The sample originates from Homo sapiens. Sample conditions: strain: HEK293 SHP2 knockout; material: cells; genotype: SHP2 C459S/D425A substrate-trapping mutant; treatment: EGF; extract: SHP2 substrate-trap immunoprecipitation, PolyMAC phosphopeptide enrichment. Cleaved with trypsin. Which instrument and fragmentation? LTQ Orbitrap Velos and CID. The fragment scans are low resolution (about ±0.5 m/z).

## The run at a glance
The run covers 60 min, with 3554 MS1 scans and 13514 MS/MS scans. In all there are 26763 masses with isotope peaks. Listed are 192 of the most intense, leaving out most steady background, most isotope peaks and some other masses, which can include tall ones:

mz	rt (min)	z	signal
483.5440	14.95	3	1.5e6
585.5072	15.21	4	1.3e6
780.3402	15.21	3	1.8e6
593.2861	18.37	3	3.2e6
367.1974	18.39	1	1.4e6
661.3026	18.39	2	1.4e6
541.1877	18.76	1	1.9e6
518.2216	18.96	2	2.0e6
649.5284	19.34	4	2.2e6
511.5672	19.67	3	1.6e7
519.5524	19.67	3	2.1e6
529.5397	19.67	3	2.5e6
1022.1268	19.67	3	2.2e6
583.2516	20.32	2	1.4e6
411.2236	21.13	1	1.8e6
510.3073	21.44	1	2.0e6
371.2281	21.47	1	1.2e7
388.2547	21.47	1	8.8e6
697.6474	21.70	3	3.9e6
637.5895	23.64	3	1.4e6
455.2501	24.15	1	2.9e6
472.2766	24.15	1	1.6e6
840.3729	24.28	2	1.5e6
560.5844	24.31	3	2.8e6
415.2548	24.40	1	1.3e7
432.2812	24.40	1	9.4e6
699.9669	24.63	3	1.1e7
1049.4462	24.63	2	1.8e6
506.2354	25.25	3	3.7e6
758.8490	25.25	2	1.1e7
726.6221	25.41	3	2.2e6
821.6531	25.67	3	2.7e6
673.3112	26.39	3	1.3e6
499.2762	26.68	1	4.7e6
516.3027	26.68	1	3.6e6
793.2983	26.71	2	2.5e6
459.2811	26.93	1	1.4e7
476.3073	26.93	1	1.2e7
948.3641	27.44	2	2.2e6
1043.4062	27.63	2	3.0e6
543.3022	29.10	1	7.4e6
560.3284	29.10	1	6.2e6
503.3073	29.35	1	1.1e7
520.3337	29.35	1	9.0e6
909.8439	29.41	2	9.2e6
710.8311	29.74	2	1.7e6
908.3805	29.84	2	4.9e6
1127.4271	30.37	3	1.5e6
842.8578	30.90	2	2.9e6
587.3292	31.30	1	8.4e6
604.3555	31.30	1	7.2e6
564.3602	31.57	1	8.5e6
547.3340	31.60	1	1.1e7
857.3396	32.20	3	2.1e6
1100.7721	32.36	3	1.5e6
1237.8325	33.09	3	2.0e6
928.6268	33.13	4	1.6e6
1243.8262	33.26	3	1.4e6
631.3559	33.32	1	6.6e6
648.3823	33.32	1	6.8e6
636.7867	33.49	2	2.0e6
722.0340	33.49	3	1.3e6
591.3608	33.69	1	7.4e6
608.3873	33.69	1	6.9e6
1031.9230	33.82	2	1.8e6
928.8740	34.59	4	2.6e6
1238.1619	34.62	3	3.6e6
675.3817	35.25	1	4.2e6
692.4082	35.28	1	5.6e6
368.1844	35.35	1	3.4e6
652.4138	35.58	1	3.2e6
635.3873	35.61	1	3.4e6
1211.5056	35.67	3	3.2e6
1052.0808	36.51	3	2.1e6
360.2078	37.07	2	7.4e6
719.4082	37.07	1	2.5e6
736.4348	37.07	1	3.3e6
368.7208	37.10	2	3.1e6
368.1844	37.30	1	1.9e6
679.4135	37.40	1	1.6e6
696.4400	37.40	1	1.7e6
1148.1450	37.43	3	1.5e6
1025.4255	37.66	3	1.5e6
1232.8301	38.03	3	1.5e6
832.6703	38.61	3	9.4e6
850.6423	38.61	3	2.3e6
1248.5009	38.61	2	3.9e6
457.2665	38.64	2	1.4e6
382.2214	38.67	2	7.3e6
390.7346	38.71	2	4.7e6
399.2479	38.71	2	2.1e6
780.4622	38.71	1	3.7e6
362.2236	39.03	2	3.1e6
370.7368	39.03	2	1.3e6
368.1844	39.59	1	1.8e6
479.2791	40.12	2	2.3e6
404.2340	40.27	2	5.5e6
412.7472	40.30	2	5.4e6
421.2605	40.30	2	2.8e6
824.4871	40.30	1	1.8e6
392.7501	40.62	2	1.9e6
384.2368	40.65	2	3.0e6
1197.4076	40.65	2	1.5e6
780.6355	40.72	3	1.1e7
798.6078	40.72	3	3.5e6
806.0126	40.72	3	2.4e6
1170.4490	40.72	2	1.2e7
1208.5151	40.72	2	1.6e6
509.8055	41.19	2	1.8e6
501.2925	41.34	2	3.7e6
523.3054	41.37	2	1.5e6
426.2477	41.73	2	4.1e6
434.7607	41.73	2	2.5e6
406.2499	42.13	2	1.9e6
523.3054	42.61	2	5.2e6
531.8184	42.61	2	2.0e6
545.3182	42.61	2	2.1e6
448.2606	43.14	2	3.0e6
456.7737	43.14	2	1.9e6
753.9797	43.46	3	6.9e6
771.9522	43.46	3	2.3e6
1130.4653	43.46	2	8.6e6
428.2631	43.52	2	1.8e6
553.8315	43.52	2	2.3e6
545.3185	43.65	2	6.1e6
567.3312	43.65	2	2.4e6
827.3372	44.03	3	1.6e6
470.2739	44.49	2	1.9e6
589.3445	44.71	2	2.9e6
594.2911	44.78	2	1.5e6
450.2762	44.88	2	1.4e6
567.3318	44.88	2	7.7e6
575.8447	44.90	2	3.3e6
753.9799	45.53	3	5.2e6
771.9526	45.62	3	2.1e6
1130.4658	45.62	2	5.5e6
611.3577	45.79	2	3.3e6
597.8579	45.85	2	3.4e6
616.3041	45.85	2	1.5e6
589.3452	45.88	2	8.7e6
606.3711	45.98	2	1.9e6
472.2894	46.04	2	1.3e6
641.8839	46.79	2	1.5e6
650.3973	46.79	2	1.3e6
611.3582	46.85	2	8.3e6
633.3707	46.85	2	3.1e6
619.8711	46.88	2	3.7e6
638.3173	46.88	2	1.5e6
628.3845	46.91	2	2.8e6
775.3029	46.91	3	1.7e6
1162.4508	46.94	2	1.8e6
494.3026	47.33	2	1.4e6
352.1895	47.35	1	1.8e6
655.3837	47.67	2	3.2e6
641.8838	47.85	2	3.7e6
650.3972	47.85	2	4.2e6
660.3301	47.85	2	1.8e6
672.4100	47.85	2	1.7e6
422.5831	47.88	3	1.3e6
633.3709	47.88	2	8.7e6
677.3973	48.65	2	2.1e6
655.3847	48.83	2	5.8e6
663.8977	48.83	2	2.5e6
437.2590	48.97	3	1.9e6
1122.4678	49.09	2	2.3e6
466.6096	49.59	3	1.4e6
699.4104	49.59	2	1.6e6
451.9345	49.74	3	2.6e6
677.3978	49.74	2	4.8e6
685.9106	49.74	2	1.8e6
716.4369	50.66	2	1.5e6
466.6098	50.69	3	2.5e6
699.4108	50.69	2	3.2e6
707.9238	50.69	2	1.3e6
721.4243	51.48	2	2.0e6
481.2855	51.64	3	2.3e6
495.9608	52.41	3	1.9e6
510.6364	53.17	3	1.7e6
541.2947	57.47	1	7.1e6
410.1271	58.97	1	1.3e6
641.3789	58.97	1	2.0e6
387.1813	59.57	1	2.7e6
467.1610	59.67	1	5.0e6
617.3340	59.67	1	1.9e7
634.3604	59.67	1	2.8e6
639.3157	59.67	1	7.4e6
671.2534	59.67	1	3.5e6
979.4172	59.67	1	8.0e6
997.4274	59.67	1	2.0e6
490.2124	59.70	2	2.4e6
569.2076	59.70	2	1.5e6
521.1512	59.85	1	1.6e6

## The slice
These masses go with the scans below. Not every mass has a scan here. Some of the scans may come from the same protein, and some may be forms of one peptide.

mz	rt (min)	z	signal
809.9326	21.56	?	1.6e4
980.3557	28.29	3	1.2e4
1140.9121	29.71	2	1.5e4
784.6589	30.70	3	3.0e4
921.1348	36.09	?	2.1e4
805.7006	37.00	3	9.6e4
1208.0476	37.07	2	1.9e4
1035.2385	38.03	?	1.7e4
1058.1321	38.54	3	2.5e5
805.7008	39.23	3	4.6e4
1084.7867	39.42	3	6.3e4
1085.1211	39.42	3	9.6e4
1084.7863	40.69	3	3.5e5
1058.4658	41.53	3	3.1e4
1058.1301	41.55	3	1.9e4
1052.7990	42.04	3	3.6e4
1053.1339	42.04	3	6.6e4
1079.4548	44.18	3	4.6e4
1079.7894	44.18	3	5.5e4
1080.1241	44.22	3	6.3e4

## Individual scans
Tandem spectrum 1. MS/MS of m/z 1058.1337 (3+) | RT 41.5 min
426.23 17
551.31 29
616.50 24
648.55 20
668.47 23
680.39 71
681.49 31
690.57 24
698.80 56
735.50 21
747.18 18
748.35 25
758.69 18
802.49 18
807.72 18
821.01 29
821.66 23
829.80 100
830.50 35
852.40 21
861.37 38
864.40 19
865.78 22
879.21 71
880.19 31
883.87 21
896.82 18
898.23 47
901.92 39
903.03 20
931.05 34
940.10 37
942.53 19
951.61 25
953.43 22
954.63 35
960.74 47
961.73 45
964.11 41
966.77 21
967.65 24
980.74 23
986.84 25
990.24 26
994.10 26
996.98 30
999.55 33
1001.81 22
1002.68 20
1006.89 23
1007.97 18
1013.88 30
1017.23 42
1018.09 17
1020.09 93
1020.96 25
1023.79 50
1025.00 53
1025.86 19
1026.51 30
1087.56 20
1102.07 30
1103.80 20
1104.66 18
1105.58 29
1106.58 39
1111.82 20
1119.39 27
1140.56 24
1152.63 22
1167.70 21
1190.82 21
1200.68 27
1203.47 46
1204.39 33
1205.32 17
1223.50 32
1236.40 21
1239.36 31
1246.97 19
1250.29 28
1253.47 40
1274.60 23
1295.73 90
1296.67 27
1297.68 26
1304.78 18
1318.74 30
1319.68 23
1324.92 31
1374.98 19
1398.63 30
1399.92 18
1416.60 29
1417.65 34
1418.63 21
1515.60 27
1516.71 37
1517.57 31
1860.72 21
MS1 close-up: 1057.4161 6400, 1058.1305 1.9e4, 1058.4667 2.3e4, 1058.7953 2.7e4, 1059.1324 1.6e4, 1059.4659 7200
Candidates, best first: {"VS[+79.9663]PSSTEADGELYVFNTPSGTSSVETQM[+15.9949]R": 0.55, "VSPSS[+79.9663]TEADGELYVFNTPSGTSSVETQM[+15.9949]R": 0.15, "VSPS[+79.9663]STEADGELYVFNTPSGTSSVETQM[+15.9949]R": 0.15, "VSPSST[+79.9663]EADGELYVFNTPSGTSSVETQM[+15.9949]R": 0.05}
The site of the modification is ambiguous.
Marked peaks under the best match: 551.31 [y4]; 648.55 [y12^2]; 680.39 [y5]; 681.49 [y5 isotope]; 758.69 [b14^2]; 829.80 [y15^2]; 879.21 [y16^2]; 953.43 [y8]; 954.63 [b9]; 960.74 [y17^2]; 1017.23 [y18^2]; 1111.82 [y10]; 1140.56 [b11]; 1167.70 [y21^2]; 1203.47 [y22^2]; 1253.47 [b12]; 1295.73 [y12]; 1296.67 [y12 isotope]; 1398.63 [b13-H2O]; 1416.60 [b13]; 1515.60 [b14]

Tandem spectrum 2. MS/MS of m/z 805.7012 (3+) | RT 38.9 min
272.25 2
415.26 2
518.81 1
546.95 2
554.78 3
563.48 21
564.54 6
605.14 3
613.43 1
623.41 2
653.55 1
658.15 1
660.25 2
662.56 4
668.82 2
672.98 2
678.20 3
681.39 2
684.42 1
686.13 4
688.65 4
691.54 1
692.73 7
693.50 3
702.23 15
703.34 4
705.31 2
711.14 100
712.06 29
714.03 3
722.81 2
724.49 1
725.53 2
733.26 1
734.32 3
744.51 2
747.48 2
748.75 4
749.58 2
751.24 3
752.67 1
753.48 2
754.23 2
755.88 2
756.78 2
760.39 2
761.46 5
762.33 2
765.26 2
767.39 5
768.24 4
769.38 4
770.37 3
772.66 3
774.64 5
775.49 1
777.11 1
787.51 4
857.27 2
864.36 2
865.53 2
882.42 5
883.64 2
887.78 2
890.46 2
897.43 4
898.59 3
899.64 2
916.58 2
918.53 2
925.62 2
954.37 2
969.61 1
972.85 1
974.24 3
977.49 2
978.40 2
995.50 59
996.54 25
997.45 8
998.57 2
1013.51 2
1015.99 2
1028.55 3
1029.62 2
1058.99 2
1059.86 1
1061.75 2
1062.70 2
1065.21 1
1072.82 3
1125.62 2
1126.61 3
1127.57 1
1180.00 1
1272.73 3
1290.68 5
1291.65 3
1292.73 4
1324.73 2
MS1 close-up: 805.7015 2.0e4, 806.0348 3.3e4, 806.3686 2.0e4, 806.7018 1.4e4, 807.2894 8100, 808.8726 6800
Candidates, best first: {"HVSISY[+79.9663]DIPPTPGNTY[+79.9663]QIPR": 0.55, "HVSISY[+79.9663]DIPPTPGNT[+79.9663]YQIPR": 0.20, "HVSIS[+79.9663]YDIPPTPGNTY[+79.9663]QIPR": 0.15, "HVS[+79.9663]ISYDIPPTPGNTY[+79.9663]QIPR": 0.05}
The site of the modification is ambiguous.
Marked peaks under the best match: 272.25 [y2]; 563.48 [y9^2]; 662.56 [y11^2]; 702.23 [y12-H2O^2 or y12-NH3^2]; 711.14 [y12^2]; 882.42 [b7]; 977.49 [b8-H2O]; 995.50 [b8]; 996.54 [b8 isotope]; 1028.55 [y8]; 1029.62 [y8 isotope]; 1125.62 [y9]; 1290.68 [b11]; 1291.65 [b11 isotope]

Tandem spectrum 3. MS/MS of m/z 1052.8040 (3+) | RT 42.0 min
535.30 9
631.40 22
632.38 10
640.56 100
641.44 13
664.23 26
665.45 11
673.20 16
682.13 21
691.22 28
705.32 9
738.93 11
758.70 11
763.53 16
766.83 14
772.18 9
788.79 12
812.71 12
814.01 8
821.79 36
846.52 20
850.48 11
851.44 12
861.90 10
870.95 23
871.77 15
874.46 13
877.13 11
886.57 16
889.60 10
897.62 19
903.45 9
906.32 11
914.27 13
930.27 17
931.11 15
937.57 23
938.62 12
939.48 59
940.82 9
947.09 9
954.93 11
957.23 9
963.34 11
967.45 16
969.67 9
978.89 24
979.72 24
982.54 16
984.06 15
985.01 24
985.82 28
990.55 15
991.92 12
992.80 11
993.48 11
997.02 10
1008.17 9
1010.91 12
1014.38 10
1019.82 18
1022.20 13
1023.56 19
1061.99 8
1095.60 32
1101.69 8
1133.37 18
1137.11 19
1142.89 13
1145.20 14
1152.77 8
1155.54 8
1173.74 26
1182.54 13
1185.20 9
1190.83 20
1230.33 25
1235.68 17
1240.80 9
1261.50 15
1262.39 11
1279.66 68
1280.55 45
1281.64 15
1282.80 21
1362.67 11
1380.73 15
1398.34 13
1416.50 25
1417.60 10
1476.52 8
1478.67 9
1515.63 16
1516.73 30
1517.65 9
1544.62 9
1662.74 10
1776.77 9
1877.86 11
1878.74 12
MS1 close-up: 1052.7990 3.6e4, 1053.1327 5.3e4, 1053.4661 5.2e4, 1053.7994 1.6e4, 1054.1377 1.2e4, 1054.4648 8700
Candidates, best first: {"VS[+79.9663]PSSTEADGELYVFNTPSGTSSVETQMR": 0.40, "VSPSSTEADGELY[+79.9663]VFNTPSGTSSVETQMR": 0.25, "VSPSS[+79.9663]TEADGELYVFNTPSGTSSVETQMR": 0.10, "VSPS[+79.9663]STEADGELYVFNTPSGTSSVETQMR": 0.10}
The site of the modification is ambiguous.
Marked peaks under the best match: 535.30 [y4]; 640.56 [y12^2]; 664.23 [y5]; 758.70 [b14^2]; 763.53 [y6]; 821.79 [y15^2]; 850.48 [y7]; 870.95 [y16^2]; 937.57 [y8]; 938.62 [y8 isotope]; 939.48 [b17^2]; 982.54 [b19-H3PO4^2]; 993.48 [b10-H2O]; 1095.60 [y10]; 1155.54 [b12-H3PO4]; 1182.54 [y11]; 1279.66 [y12]; 1280.55 [y12 isotope]; 1380.73 [y13]; 1416.50 [b13]; 1417.60 [b13 isotope]; 1515.63 [b14]; 1662.74 [b15]; 1776.77 [b16]; 1877.86 [b17]; 1878.74 [b17 isotope]

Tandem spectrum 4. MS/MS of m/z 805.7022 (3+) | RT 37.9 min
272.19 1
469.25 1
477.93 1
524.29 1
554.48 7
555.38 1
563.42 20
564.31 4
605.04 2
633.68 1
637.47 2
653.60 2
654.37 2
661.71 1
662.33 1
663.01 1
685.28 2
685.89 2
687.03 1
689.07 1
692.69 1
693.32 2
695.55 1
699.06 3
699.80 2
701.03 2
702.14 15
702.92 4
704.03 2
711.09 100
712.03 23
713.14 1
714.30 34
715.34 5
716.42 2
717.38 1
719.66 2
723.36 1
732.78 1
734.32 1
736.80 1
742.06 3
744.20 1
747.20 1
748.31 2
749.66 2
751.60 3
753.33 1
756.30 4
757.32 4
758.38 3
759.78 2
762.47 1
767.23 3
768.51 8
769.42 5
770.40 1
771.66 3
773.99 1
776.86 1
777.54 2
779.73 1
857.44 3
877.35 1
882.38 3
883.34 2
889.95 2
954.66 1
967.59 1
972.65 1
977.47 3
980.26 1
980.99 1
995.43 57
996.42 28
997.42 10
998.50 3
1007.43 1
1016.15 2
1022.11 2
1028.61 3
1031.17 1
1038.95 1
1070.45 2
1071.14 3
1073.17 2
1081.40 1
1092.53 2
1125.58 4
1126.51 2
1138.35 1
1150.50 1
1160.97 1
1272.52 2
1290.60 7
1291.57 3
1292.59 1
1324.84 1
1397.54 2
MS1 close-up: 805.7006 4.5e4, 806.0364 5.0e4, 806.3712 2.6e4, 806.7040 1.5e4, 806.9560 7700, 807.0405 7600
Candidates, best first: {"HVSISY[+79.9663]DIPPTPGNTY[+79.9663]QIPR": 0.85, "HVSISY[+79.9663]DIPPTPGNT[+79.9663]YQIPR": 0.10}
The site of the modification is ambiguous.
Marked peaks under the best match: 563.42 [y9^2]; 685.28 [b12-H2O^2]; 702.14 [y12-H2O^2]; 711.09 [y12^2]; 714.30 [b13-H2O^2 or b13-NH3^2]; 756.30 [y5]; 767.23 [b6]; 857.44 [y6]; 882.38 [b7]; 883.34 [b7 isotope]; 977.47 [b8-H2O]; 995.43 [b8]; 996.42 [b8 isotope]; 1028.61 [y8]; 1092.53 [b9]; 1125.58 [y9]; 1126.51 [y9 isotope]; 1272.52 [b11-H2O]; 1290.60 [b11]; 1291.57 [b11 isotope]

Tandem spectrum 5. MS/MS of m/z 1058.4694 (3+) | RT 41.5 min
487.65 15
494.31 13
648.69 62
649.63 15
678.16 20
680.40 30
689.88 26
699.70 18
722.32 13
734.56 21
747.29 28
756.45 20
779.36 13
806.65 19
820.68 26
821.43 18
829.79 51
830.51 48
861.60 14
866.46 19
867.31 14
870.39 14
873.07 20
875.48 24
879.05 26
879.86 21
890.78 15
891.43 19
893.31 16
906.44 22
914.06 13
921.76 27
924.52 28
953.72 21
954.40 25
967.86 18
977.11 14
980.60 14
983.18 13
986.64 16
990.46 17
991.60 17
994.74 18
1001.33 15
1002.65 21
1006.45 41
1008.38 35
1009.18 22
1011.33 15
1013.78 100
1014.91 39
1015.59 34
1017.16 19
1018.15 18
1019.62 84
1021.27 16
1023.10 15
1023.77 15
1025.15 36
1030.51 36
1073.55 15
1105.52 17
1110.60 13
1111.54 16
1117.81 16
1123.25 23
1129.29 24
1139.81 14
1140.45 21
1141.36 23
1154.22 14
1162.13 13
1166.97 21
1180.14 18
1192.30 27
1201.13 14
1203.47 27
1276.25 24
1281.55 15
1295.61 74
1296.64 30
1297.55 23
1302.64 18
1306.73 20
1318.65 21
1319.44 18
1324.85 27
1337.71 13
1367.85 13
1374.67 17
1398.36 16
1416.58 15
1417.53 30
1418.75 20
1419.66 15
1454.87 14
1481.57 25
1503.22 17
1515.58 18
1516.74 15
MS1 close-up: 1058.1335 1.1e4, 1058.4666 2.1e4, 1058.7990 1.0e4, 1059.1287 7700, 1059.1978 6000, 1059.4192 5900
Candidates, best first: {"VS[+79.9663]PSSTEADGELYVFNTPSGTSSVETQM[+15.9949]R with an M+1 precursor": 0.50, "VSPSS[+79.9663]TEADGELYVFNTPSGTSSVETQM[+15.9949]R with an M+1 precursor": 0.15, "VSPS[+79.9663]STEADGELYVFNTPSGTSSVETQM[+15.9949]R with an M+1 precursor": 0.15, "VSPSST[+79.9663]EADGELYVFNTPSGTSSVETQM[+15.9949]R with an M+1 precursor": 0.05, "other": 0.15}
The site of the modification is ambiguous.
Marked peaks under the best match: 648.69 [y12^2]; 680.40 [y5]; 779.36 [y6]; 829.79 [y15^2]; 866.46 [y7]; 879.05 [y16^2]; 954.40 [b9]; 1011.33 [b10]; 1017.16 [y18^2]; 1025.15 [parent-H3PO4^3]; 1111.54 [y10]; 1140.45 [b11]; 1154.22 [b22^2]; 1295.61 [y12]; 1296.64 [y12 isotope]; 1416.58 [b13]; 1515.58 [b14]; 1516.74 [b14 isotope]

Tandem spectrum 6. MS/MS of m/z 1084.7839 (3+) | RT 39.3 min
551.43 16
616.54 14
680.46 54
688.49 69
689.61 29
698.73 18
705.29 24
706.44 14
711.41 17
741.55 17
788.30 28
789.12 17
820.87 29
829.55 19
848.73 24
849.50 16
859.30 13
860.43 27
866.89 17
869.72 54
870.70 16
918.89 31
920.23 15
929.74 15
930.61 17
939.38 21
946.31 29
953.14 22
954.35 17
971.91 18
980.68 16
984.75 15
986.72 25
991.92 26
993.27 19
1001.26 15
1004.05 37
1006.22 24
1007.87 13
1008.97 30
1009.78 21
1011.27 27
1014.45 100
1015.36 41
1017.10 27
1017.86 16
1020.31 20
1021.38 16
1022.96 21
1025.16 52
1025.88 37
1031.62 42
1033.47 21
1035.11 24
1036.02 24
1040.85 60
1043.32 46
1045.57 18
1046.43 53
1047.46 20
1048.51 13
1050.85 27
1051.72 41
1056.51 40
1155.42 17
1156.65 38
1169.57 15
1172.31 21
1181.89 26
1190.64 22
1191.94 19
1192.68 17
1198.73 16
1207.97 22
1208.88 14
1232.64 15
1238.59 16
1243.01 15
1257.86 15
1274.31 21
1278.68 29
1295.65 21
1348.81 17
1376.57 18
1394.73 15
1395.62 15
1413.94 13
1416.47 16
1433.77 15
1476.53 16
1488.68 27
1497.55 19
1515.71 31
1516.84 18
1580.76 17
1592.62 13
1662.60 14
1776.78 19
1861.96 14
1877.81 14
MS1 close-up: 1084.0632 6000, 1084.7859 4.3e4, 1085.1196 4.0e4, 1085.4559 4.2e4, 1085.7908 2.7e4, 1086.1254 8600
Candidates, best first: {"VS[+79.9663]PSSTEADGELYVFNTPSGTSS[+79.9663]VETQM[+15.9949]R": 0.40, "VS[+79.9663]PSSTEADGELYVFNTPSGTS[+79.9663]SVETQM[+15.9949]R": 0.15, "VSPSS[+79.9663]TEADGELYVFNTPSGTSS[+79.9663]VETQM[+15.9949]R": 0.10, "VSPS[+79.9663]STEADGELYVFNTPSGTSS[+79.9663]VETQM[+15.9949]R": 0.10, "other": 0.25}
The site of the modification is ambiguous.
Marked peaks under the best match: 551.43 [y4]; 680.46 [y5]; 688.49 [y12^2]; 869.72 [y15^2]; 918.89 [y16^2]; 939.38 [b17^2 or b18-H3PO4^2]; 946.31 [y7]; 1011.27 [b20-H3PO4^2 or b10]; 1031.62 [b19^2]; 1033.47 [y8]; 1207.97 [y21^2]; 1243.01 [y22^2]; 1278.68 [y11]; 1476.53 [y13]; 1515.71 [b14]; 1516.84 [b14 isotope]; 1662.60 [b15]; 1776.78 [b16]; 1877.81 [b17]

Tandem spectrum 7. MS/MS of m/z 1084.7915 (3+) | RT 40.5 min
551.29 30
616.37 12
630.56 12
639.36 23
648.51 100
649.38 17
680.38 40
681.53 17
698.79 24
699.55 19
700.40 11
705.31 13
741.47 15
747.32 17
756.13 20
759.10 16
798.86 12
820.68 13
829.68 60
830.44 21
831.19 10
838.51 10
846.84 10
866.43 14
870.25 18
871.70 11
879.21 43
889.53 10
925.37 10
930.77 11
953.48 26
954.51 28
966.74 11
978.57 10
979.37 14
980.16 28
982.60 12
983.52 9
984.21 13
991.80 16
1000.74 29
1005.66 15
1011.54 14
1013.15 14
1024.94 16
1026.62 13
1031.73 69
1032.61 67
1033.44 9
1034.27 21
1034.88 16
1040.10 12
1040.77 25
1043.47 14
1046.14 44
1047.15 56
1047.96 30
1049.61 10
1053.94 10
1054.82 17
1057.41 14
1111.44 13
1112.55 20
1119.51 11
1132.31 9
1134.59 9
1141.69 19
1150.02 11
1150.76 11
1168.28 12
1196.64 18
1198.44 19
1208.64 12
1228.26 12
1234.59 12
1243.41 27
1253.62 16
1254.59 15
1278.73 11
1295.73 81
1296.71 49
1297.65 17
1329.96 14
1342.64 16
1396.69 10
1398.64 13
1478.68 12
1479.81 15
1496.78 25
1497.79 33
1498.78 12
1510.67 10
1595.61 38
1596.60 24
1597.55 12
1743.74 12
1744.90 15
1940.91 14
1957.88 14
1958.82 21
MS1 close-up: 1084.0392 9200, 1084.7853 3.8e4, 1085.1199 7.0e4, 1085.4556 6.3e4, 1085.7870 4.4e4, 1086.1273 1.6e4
Candidates, best first: {"VS[+79.9663]PSSTEADGELY[+79.9663]VFNTPSGTSSVETQM[+15.9949]R": 0.50, "VSPS[+79.9663]STEADGELY[+79.9663]VFNTPSGTSSVETQM[+15.9949]R": 0.15, "VSPSS[+79.9663]TEADGELY[+79.9663]VFNTPSGTSSVETQM[+15.9949]R": 0.10, "VS[+79.9663]PSS[+79.9663]TEADGELYVFNTPSGTSSVETQM[+15.9949]R": 0.05, "other": 0.20}
The site of the modification is ambiguous.
Marked peaks under the best match: 551.29 [y4]; 639.36 [b6]; 648.51 [y12^2]; 680.38 [y5]; 681.53 [y5 isotope]; 741.47 [b8-H3PO4]; 756.13 [y14^2]; 829.68 [y15^2]; 866.43 [y7]; 879.21 [y16^2]; 930.77 [b17-H3PO4^2]; 953.48 [y8]; 954.51 [b9]; 979.37 [b17^2 or b18-H3PO4^2]; 1000.74 [y17^2]; 1011.54 [b10]; 1057.41 [y18^2]; 1111.44 [y10]; 1112.55 [a11 or y19-H2O^2]; 1150.02 [y20^2]; 1243.41 [y22^2]; 1253.62 [b12]; 1254.59 [b12 isotope]; 1295.73 [y12]; 1296.71 [y12 isotope]; 1396.69 [y13]; 1398.64 [b13-H3PO4]; 1478.68 [b13-H2O]; 1496.78 [b13]; 1497.79 [b14-H3PO4]; 1498.78 [b14-H3PO4 isotope]; 1510.67 [y14]; 1595.61 [b14]; 1596.60 [b14 isotope]; 1957.88 [b17]; 1958.82 [b17 isotope]

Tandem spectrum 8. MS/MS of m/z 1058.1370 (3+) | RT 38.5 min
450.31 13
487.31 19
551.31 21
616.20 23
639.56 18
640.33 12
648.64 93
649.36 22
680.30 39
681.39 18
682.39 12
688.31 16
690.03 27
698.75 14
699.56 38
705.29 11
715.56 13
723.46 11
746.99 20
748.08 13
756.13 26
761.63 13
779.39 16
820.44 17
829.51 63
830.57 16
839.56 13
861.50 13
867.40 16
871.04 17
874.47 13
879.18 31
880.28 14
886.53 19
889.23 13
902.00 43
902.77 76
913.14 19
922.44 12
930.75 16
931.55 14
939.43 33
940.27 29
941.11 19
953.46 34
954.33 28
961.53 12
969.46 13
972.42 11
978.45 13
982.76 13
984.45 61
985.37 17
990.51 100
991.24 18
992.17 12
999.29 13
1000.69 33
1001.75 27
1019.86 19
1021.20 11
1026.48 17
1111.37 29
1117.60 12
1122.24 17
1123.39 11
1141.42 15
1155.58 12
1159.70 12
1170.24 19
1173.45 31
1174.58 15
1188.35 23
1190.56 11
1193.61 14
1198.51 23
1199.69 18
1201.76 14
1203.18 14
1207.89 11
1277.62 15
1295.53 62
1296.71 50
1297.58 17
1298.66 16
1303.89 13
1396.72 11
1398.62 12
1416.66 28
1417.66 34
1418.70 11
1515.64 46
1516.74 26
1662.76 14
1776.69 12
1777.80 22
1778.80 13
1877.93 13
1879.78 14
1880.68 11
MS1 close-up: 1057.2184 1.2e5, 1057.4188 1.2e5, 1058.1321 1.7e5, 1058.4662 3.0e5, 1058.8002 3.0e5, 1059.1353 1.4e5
Candidates, best first: {"VS[+79.9663]PSSTEADGELYVFNTPSGTSSVETQM[+15.9949]R": 0.40, "VSPSSTEADGELY[+79.9663]VFNTPSGTSSVETQM[+15.9949]R": 0.35, "VSPSS[+79.9663]TEADGELYVFNTPSGTSSVETQM[+15.9949]R": 0.10, "VSPS[+79.9663]STEADGELYVFNTPSGTSSVETQM[+15.9949]R": 0.10}
The site of the modification is ambiguous.
Marked peaks under the best match: 450.31 [y3]; 551.31 [y4]; 648.64 [y12^2]; 680.30 [y5]; 681.39 [y5 isotope]; 756.13 [y14^2]; 779.39 [y6]; 829.51 [y15^2]; 879.18 [y16^2]; 939.43 [b17^2]; 953.46 [y8]; 1111.37 [y10]; 1155.58 [b12-H3PO4]; 1198.51 [y11]; 1199.69 [y11 isotope]; 1203.18 [y22^2]; 1277.62 [y12-H2O]; 1295.53 [y12]; 1296.71 [y12 isotope]; 1396.72 [y13]; 1416.66 [b13]; 1515.64 [b14]; 1516.74 [b14 isotope]; 1662.76 [b15]; 1776.69 [b16]; 1877.93 [b17]

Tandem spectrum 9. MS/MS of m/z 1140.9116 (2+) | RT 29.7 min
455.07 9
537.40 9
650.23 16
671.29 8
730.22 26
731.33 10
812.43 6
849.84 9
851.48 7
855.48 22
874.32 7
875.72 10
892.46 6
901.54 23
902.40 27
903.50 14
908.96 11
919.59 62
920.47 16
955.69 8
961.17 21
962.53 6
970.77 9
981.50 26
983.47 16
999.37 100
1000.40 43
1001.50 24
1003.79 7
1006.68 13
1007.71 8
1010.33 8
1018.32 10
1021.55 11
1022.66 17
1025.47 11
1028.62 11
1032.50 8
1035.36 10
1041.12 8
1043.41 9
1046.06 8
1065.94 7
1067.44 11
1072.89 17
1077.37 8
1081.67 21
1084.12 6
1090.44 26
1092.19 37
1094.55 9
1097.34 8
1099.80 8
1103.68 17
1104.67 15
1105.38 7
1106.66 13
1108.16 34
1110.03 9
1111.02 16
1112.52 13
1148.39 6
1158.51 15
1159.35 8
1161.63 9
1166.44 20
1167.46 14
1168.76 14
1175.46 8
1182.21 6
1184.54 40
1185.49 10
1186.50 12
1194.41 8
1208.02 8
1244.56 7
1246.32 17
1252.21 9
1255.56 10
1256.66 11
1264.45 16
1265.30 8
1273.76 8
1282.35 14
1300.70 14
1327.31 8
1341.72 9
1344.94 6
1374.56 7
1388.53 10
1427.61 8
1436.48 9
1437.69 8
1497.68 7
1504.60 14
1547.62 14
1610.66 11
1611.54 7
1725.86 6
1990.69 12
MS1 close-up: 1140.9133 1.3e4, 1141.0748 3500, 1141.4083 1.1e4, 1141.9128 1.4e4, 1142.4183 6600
Candidates, best first: {"TAS[+79.9663]DTDSSYC[+58.0055]IPTAGM[+15.9949]S[+79.9663]PSR": 0.30, "T[+79.9663]ASDTDSSYC[+58.0055]IPTAGM[+15.9949]S[+79.9663]PSR": 0.15, "TASDT[+79.9663]DSSYC[+58.0055]IPTAGM[+15.9949]S[+79.9663]PSR": 0.15, "TASDTDS[+79.9663]SYC[+58.0055]IPTAGM[+15.9949]S[+79.9663]PSR": 0.05, "other": 0.35}
The site of the modification is ambiguous.
Marked peaks under the best match: 455.07 [b4]; 671.29 [b6]; 730.22 [y6]; 731.33 [y6 isotope]; 901.54 [y9-H3PO4]; 902.40 [y8]; 903.50 [y8 isotope]; 962.53 [y17-H2O^2]; 999.37 [y9]; 1000.40 [y9 isotope]; 1046.06 [y18-H2O^2]; 1090.44 [y19^2]; 1092.19 [parent-H3PO4^2]; 1112.52 [y10]; 1175.46 [y11-H3PO4]; 1184.54 [b11-H3PO4]; 1185.49 [b11-H3PO4 isotope]; 1255.56 [y11-H2O]; 1264.45 [b11-H2O]; 1265.30 [b11-H2O isotope]; 1282.35 [b11]; 1436.48 [y12]; 1610.66 [y14]; 1611.54 [y14 isotope]; 1725.86 [y15]

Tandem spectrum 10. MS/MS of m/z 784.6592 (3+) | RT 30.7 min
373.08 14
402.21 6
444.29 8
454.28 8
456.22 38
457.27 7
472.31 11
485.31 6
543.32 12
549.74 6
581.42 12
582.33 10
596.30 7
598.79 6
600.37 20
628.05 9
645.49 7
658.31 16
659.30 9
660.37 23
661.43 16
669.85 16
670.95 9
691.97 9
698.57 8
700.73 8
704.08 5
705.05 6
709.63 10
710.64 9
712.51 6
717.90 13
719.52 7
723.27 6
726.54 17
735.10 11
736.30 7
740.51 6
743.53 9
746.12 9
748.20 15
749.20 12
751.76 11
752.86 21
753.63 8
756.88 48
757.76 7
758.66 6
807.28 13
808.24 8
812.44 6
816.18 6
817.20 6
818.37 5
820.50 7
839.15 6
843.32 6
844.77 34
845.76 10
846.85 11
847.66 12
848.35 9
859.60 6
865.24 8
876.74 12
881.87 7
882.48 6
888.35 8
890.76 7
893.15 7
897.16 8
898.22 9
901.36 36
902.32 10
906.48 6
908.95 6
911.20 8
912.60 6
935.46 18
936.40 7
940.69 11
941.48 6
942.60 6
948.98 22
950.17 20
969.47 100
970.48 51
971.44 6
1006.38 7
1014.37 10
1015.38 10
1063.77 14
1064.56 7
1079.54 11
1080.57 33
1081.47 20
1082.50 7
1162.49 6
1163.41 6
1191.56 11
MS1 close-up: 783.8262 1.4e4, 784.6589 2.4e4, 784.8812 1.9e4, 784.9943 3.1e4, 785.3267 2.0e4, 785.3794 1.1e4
Candidates, best first: {"HGM[+15.9949]NGFFQQQM[+15.9949]IY[+79.9663]DSPPSR": 0.98}
Marked peaks: 456.22 [b4 or y4]; 543.32 [y5]; 581.42 [y9^2]; 596.30 [b10^2]; 645.49 [y10^2]; 658.31 [y6]; 659.30 [y6 isotope]; 660.37 [b6]; 669.85 [b11^2]; 709.63 [y11^2]; 726.54 [b12^2]; 807.28 [b7]; 808.24 [b7 isotope]; 846.85 [y13^2]; 901.36 [y7]; 902.32 [y7 isotope]; 935.46 [b8]; 936.40 [b8 isotope]; 948.98 [y15^2 or b15^2]; 1014.37 [y8]; 1079.54 [y17^2]; 1080.57 [b18-H2O^2]; 1191.56 [b10]

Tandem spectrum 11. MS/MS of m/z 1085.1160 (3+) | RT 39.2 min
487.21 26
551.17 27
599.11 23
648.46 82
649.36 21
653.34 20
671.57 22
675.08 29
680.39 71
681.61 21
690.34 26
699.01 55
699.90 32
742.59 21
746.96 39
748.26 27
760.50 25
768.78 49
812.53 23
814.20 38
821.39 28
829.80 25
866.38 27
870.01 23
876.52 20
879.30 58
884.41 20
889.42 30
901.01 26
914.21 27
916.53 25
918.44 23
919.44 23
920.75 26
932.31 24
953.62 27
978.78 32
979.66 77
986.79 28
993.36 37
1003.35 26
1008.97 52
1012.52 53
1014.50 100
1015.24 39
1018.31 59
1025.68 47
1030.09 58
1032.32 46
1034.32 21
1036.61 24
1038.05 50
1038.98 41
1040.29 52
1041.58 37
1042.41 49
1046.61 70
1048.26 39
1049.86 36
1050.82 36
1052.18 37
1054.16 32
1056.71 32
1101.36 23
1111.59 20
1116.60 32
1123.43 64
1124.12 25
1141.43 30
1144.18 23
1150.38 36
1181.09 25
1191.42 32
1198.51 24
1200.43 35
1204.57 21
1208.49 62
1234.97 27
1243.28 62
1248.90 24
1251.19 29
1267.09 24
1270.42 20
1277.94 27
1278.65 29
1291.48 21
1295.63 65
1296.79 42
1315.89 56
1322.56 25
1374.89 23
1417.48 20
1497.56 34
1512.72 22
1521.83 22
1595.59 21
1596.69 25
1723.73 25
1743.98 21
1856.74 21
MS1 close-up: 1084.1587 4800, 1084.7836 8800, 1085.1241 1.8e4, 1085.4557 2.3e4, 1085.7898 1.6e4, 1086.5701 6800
Candidates, best first: {"VS[+79.9663]PS[+79.9663]STEADGELYVFNTPSGTSSVETQM[+15.9949]R with an M+1 precursor": 0.20, "VS[+79.9663]PSS[+79.9663]TEADGELYVFNTPSGTSSVETQM[+15.9949]R with an M+1 precursor": 0.20, "VS[+79.9663]PSSTEADGELY[+79.9663]VFN[+0.9840]TPSGTSSVETQM[+15.9949]R": 0.20, "VS[+79.9663]PSSTEADGELY[+79.9663]VFNTPSGTSSVETQM[+15.9949]R with an M+1 precursor": 0.10, "other": 0.30}
Marked peaks under the best match: 551.17 [y4]; 648.46 [y12^2]; 680.39 [y5]; 699.01 [y13^2]; 821.39 [b8-H3PO4]; 829.80 [y15^2]; 866.38 [y7]; 870.01 [y16-H2O^2]; 879.30 [y16^2]; 919.44 [b8]; 953.62 [y8]; 979.66 [b17^2]; 993.36 [b10-H3PO4]; 1034.32 [b9]; 1052.18 [parent-H3PO4^3]; 1111.59 [y10]; 1141.43 [b21-H2O^2]; 1150.38 [b21^2]; 1198.51 [y11]; 1295.63 [y12]; 1296.79 [y12 isotope]; 1417.48 [b27-H3PO4^2]; 1595.59 [b14]; 1596.69 [b14 isotope]; 1856.74 [b16]

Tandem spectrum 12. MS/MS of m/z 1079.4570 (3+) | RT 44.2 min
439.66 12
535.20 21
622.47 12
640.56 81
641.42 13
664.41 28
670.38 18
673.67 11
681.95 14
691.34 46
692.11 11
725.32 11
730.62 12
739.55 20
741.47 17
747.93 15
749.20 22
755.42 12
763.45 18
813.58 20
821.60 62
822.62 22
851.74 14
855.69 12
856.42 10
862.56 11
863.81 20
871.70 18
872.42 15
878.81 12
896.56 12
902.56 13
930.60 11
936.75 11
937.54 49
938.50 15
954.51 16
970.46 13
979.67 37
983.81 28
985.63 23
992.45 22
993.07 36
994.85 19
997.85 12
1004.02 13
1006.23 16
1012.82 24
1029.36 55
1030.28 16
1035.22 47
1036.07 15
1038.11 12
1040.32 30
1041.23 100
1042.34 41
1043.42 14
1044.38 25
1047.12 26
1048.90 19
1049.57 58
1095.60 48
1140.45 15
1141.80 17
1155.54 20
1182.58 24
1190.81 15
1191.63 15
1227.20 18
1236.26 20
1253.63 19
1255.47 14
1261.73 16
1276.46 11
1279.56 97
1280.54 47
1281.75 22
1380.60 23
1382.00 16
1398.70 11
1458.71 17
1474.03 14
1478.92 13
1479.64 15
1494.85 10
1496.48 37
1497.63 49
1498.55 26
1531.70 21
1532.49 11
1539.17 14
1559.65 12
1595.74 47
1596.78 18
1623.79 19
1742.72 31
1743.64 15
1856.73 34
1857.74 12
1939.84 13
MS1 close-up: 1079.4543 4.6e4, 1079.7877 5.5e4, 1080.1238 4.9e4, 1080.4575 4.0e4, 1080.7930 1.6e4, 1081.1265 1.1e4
Candidates, best first: {"VS[+79.9663]PSSTEADGELY[+79.9663]VFNTPSGTSSVETQMR": 0.60, "VSPSS[+79.9663]TEADGELY[+79.9663]VFNTPSGTSSVETQMR": 0.15, "VSPS[+79.9663]STEADGELY[+79.9663]VFNTPSGTSSVETQMR": 0.15, "VSPSST[+79.9663]EADGELY[+79.9663]VFNTPSGTSSVETQMR": 0.05}
The site of the modification is ambiguous.
Marked peaks under the best match: 535.20 [y4]; 640.56 [y12^2]; 664.41 [y5]; 670.38 [b7-H3PO4]; 741.47 [b8-H3PO4]; 747.93 [y14^2]; 763.45 [y6]; 821.60 [y15^2]; 856.42 [b9-H3PO4]; 930.60 [b17-H3PO4^2]; 937.54 [y8]; 938.50 [y8 isotope]; 954.51 [b9]; 970.46 [b17-H2O^2]; 979.67 [b17^2]; 992.45 [y17^2]; 1047.12 [parent-H3PO4^3]; 1048.90 [y18^2]; 1095.60 [y10]; 1140.45 [b11]; 1155.54 [b12-H3PO4]; 1182.58 [y11]; 1253.63 [b12]; 1279.56 [y12]; 1280.54 [y12 isotope]; 1380.60 [y13]; 1398.70 [b13-H3PO4]; 1494.85 [y14]; 1496.48 [b13]; 1497.63 [b14-H3PO4]; 1498.55 [b14-H3PO4 isotope]; 1531.70 [b28^2]; 1595.74 [b14]; 1596.78 [b14 isotope]; 1742.72 [b15]; 1743.64 [b15 isotope]; 1856.73 [b16]; 1857.74 [b16 isotope]; 1939.84 [b17-H2O]

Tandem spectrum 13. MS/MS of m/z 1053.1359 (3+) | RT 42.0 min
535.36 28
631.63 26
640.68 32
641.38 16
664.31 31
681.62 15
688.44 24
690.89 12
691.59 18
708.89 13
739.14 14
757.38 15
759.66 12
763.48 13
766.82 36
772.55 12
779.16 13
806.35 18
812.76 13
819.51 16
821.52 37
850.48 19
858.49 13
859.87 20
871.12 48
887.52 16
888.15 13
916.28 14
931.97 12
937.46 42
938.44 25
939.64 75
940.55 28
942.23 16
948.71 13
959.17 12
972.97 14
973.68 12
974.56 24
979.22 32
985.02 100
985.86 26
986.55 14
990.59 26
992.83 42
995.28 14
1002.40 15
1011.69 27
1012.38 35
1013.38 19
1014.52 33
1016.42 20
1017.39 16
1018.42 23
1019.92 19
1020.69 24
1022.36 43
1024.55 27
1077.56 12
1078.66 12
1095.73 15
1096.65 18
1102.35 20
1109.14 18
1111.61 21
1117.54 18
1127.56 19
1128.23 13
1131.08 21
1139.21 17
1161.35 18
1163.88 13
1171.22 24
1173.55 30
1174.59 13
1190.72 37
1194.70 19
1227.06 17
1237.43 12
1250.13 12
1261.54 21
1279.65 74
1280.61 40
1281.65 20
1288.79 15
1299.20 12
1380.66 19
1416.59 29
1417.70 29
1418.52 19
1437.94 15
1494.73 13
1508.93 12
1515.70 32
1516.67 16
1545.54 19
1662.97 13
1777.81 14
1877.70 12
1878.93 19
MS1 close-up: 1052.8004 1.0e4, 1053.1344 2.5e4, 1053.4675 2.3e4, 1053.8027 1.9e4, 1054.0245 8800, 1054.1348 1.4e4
Candidates, best first: {"VSPSSTEADGELY[+79.9663]VFNTPSGTSSVETQMR with an M+1 precursor": 0.85, "VS[+79.9663]PSSTEADGELYVFNTPSGTSSVETQMR with an M+1 precursor": 0.05}
The site of the modification is ambiguous.
Marked peaks under the best match: 535.36 [y4]; 640.68 [y12^2]; 664.31 [y5]; 688.44 [b7]; 690.89 [y13^2]; 763.48 [y6]; 821.52 [y15^2]; 850.48 [y7]; 871.12 [y16^2]; 937.46 [y8]; 938.44 [y8 isotope]; 939.64 [b17^2]; 979.22 [b18-H2O^2]; 992.83 [y17^2]; 1077.56 [y10-H2O]; 1173.55 [b12]; 1174.59 [b12 isotope]; 1190.72 [y21-H2O^2]; 1279.65 [y12]; 1280.61 [y12 isotope]; 1380.66 [y13]; 1416.59 [b13]; 1417.70 [b13 isotope]; 1494.73 [y14]; 1515.70 [b14]; 1516.67 [b14 isotope]

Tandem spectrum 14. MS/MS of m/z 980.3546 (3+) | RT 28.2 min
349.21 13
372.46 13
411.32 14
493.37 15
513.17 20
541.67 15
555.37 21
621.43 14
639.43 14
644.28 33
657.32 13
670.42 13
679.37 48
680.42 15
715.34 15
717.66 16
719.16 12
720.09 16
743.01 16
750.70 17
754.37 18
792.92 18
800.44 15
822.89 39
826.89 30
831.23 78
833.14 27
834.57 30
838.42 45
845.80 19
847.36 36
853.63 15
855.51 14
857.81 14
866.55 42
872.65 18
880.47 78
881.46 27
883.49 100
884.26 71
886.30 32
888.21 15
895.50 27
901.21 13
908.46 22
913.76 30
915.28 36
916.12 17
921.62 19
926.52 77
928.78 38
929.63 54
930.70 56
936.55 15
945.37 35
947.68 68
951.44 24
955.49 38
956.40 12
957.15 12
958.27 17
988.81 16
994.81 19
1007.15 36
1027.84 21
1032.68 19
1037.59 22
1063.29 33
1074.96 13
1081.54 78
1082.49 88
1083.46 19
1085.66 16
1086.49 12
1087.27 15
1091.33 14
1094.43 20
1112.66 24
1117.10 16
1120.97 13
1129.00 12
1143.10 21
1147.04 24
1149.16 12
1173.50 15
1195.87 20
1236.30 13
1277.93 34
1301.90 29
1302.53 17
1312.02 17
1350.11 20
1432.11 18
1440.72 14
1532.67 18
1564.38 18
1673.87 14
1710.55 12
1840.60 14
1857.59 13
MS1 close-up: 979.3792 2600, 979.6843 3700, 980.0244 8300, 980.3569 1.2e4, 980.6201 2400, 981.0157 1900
Candidates, best first: unassigned

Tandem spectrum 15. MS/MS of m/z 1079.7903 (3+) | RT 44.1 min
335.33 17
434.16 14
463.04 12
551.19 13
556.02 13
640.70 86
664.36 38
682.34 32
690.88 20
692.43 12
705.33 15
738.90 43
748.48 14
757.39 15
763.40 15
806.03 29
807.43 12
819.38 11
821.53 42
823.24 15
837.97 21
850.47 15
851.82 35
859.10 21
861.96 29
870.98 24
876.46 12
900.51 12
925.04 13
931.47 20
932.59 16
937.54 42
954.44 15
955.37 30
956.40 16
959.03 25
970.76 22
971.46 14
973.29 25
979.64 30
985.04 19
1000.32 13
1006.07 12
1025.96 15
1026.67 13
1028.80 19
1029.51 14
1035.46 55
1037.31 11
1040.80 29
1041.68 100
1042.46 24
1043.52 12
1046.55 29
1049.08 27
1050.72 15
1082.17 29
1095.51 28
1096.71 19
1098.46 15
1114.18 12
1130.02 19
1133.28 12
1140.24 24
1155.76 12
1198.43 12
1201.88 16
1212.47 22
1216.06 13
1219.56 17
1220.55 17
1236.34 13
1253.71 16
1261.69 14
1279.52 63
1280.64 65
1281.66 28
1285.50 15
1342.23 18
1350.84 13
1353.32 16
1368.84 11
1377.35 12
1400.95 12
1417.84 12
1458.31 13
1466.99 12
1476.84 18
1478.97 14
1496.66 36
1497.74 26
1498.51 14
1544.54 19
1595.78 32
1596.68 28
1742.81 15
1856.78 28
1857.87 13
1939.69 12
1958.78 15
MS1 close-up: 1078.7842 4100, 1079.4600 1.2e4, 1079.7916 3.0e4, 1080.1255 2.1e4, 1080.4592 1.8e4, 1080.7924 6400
Candidates, best first: {"VS[+79.9663]PSSTEADGELY[+79.9663]VFNTPSGTSSVETQMR with an M+1 precursor": 0.60, "VSPSS[+79.9663]TEADGELY[+79.9663]VFNTPSGTSSVETQMR with an M+1 precursor": 0.10, "VSPS[+79.9663]STEADGELY[+79.9663]VFNTPSGTSSVETQMR with an M+1 precursor": 0.10, "VSPSST[+79.9663]EADGELY[+79.9663]VFNTPSGTSSVETQMR with an M+1 precursor": 0.05}
The site of the modification is ambiguous.
Marked peaks under the best match: 434.16 [y3]; 640.70 [y12^2]; 664.36 [y5]; 690.88 [y13^2]; 738.90 [y14-H2O^2]; 763.40 [y6]; 821.53 [y15^2]; 823.24 [b15-H3PO4^2]; 850.47 [y7]; 870.98 [y16^2]; 937.54 [y8]; 954.44 [b9]; 979.64 [b17^2]; 1049.08 [y18^2]; 1095.51 [y10]; 1096.71 [y10 isotope]; 1253.71 [b12]; 1261.69 [y12-H2O]; 1279.52 [y12]; 1353.32 [b26-H3PO4^2]; 1496.66 [b13]; 1497.74 [b13 isotope]; 1595.78 [b14]; 1596.68 [b14 isotope]; 1742.81 [b15]; 1856.78 [b16]; 1857.87 [b16 isotope]

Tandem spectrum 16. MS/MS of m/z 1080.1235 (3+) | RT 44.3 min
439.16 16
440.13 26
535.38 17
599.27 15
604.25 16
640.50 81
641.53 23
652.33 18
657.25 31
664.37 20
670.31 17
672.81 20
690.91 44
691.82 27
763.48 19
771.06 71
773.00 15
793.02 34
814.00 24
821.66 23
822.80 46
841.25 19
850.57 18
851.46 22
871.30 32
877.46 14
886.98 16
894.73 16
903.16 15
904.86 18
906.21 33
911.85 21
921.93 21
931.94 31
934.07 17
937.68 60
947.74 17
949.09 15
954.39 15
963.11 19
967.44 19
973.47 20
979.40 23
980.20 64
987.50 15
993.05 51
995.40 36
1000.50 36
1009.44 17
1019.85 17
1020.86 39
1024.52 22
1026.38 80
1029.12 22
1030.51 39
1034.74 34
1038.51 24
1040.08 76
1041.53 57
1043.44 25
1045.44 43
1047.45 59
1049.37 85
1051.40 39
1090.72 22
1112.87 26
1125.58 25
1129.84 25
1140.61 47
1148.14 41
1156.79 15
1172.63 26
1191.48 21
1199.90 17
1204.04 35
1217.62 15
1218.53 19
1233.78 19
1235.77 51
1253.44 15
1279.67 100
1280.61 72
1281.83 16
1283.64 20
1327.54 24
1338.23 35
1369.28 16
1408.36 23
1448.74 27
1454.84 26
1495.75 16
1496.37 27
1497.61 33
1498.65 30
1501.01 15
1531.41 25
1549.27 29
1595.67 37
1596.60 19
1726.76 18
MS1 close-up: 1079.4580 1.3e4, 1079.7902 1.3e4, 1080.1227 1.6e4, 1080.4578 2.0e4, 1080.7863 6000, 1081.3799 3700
Candidates, best first: {"VSPSS[+79.9663]TEADGELY[+79.9663]VFN[+0.9840]TPSGTSSVETQMR with an M+1 precursor": 0.70, "VS[+79.9663]PSSTEADGELY[+79.9663]VFNTPSGTSSVETQMR with an M+2 precursor": 0.10, "other": 0.20}
Marked peaks under the best match: 535.38 [y4]; 640.50 [y12^2]; 664.37 [y5]; 670.31 [b7-H3PO4]; 690.91 [y13^2]; 763.48 [y6]; 850.57 [y7]; 937.68 [y8]; 954.39 [b9]; 980.20 [b17^2]; 993.05 [y17^2]; 1038.51 [y9]; 1047.45 [parent-H3PO4^3]; 1049.37 [y18^2]; 1140.61 [b11]; 1235.77 [y22^2]; 1253.44 [b12]; 1279.67 [y12]; 1280.61 [y12 isotope]; 1495.75 [y14]; 1595.67 [b14]; 1596.60 [b14 isotope]

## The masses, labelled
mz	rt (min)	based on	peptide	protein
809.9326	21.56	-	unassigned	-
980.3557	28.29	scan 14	unassigned	-
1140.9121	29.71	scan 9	TAS[+79.9663]DTDSSYC[+58.0055]IPTAGM[+15.9949]S[+79.9663]PSR (only a guess)	GAB1, if the peptide is right
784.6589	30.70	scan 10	HGM[+15.9949]NGFFQQQM[+15.9949]IY[+79.9663]DSPPSR	GAB1
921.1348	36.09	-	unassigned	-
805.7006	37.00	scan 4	HVSISY[+79.9663]DIPPTPGNTY[+79.9663]QIPR (site uncertain)	GAB1
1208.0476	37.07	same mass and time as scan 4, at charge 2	HVSISY[+79.9663]DIPPTPGNTY[+79.9663]QIPR (site uncertain)	GAB1
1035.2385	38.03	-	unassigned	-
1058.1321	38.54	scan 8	VS[+79.9663]PSSTEADGELYVFNTPSGTSSVETQM[+15.9949]R (site uncertain)	GAB1
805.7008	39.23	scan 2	HVSISY[+79.9663]DIPPTPGNTY[+79.9663]QIPR (site uncertain)	GAB1
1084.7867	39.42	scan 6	VS[+79.9663]PSSTEADGELYVFNTPSGTSS[+79.9663]VETQM[+15.9949]R (only a guess)	GAB1, if the peptide is right
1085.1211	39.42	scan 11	VS[+79.9663]PS[+79.9663]STEADGELYVFNTPSGTSSVETQM[+15.9949]R with an M+1 precursor (only a guess)	GAB1, if the peptide is right
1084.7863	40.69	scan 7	VS[+79.9663]PSSTEADGELY[+79.9663]VFNTPSGTSSVETQM[+15.9949]R (uncertain)	GAB1, if the peptide is right
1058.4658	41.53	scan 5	VS[+79.9663]PSSTEADGELYVFNTPSGTSSVETQM[+15.9949]R with an M+1 precursor (site uncertain)	GAB1
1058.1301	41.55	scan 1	VS[+79.9663]PSSTEADGELYVFNTPSGTSSVETQM[+15.9949]R (site uncertain)	GAB1
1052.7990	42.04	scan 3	VS[+79.9663]PSSTEADGELYVFNTPSGTSSVETQMR (site uncertain)	GAB1
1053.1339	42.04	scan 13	VSPSSTEADGELY[+79.9663]VFNTPSGTSSVETQMR with an M+1 precursor (site uncertain)	GAB1
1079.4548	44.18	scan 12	VS[+79.9663]PSSTEADGELY[+79.9663]VFNTPSGTSSVETQMR (site uncertain)	GAB1
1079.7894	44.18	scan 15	VS[+79.9663]PSSTEADGELY[+79.9663]VFNTPSGTSSVETQMR with an M+1 precursor (site uncertain)	GAB1
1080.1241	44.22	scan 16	VSPSS[+79.9663]TEADGELY[+79.9663]VFN[+0.9840]TPSGTSSVETQMR with an M+1 precursor (uncertain)	GAB1, if the peptide is right

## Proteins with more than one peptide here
- Scans 1, 2, 3, 4, 5, 8, 10, 12, 13 and 15: 3 peptides of GRB2-associated-binding protein 1 (GAB1, Q13480). These scans cover residues 230-248 and 273-321 of its 694 residues. Scans 6, 7, 9, 11 and 16 may belong here too.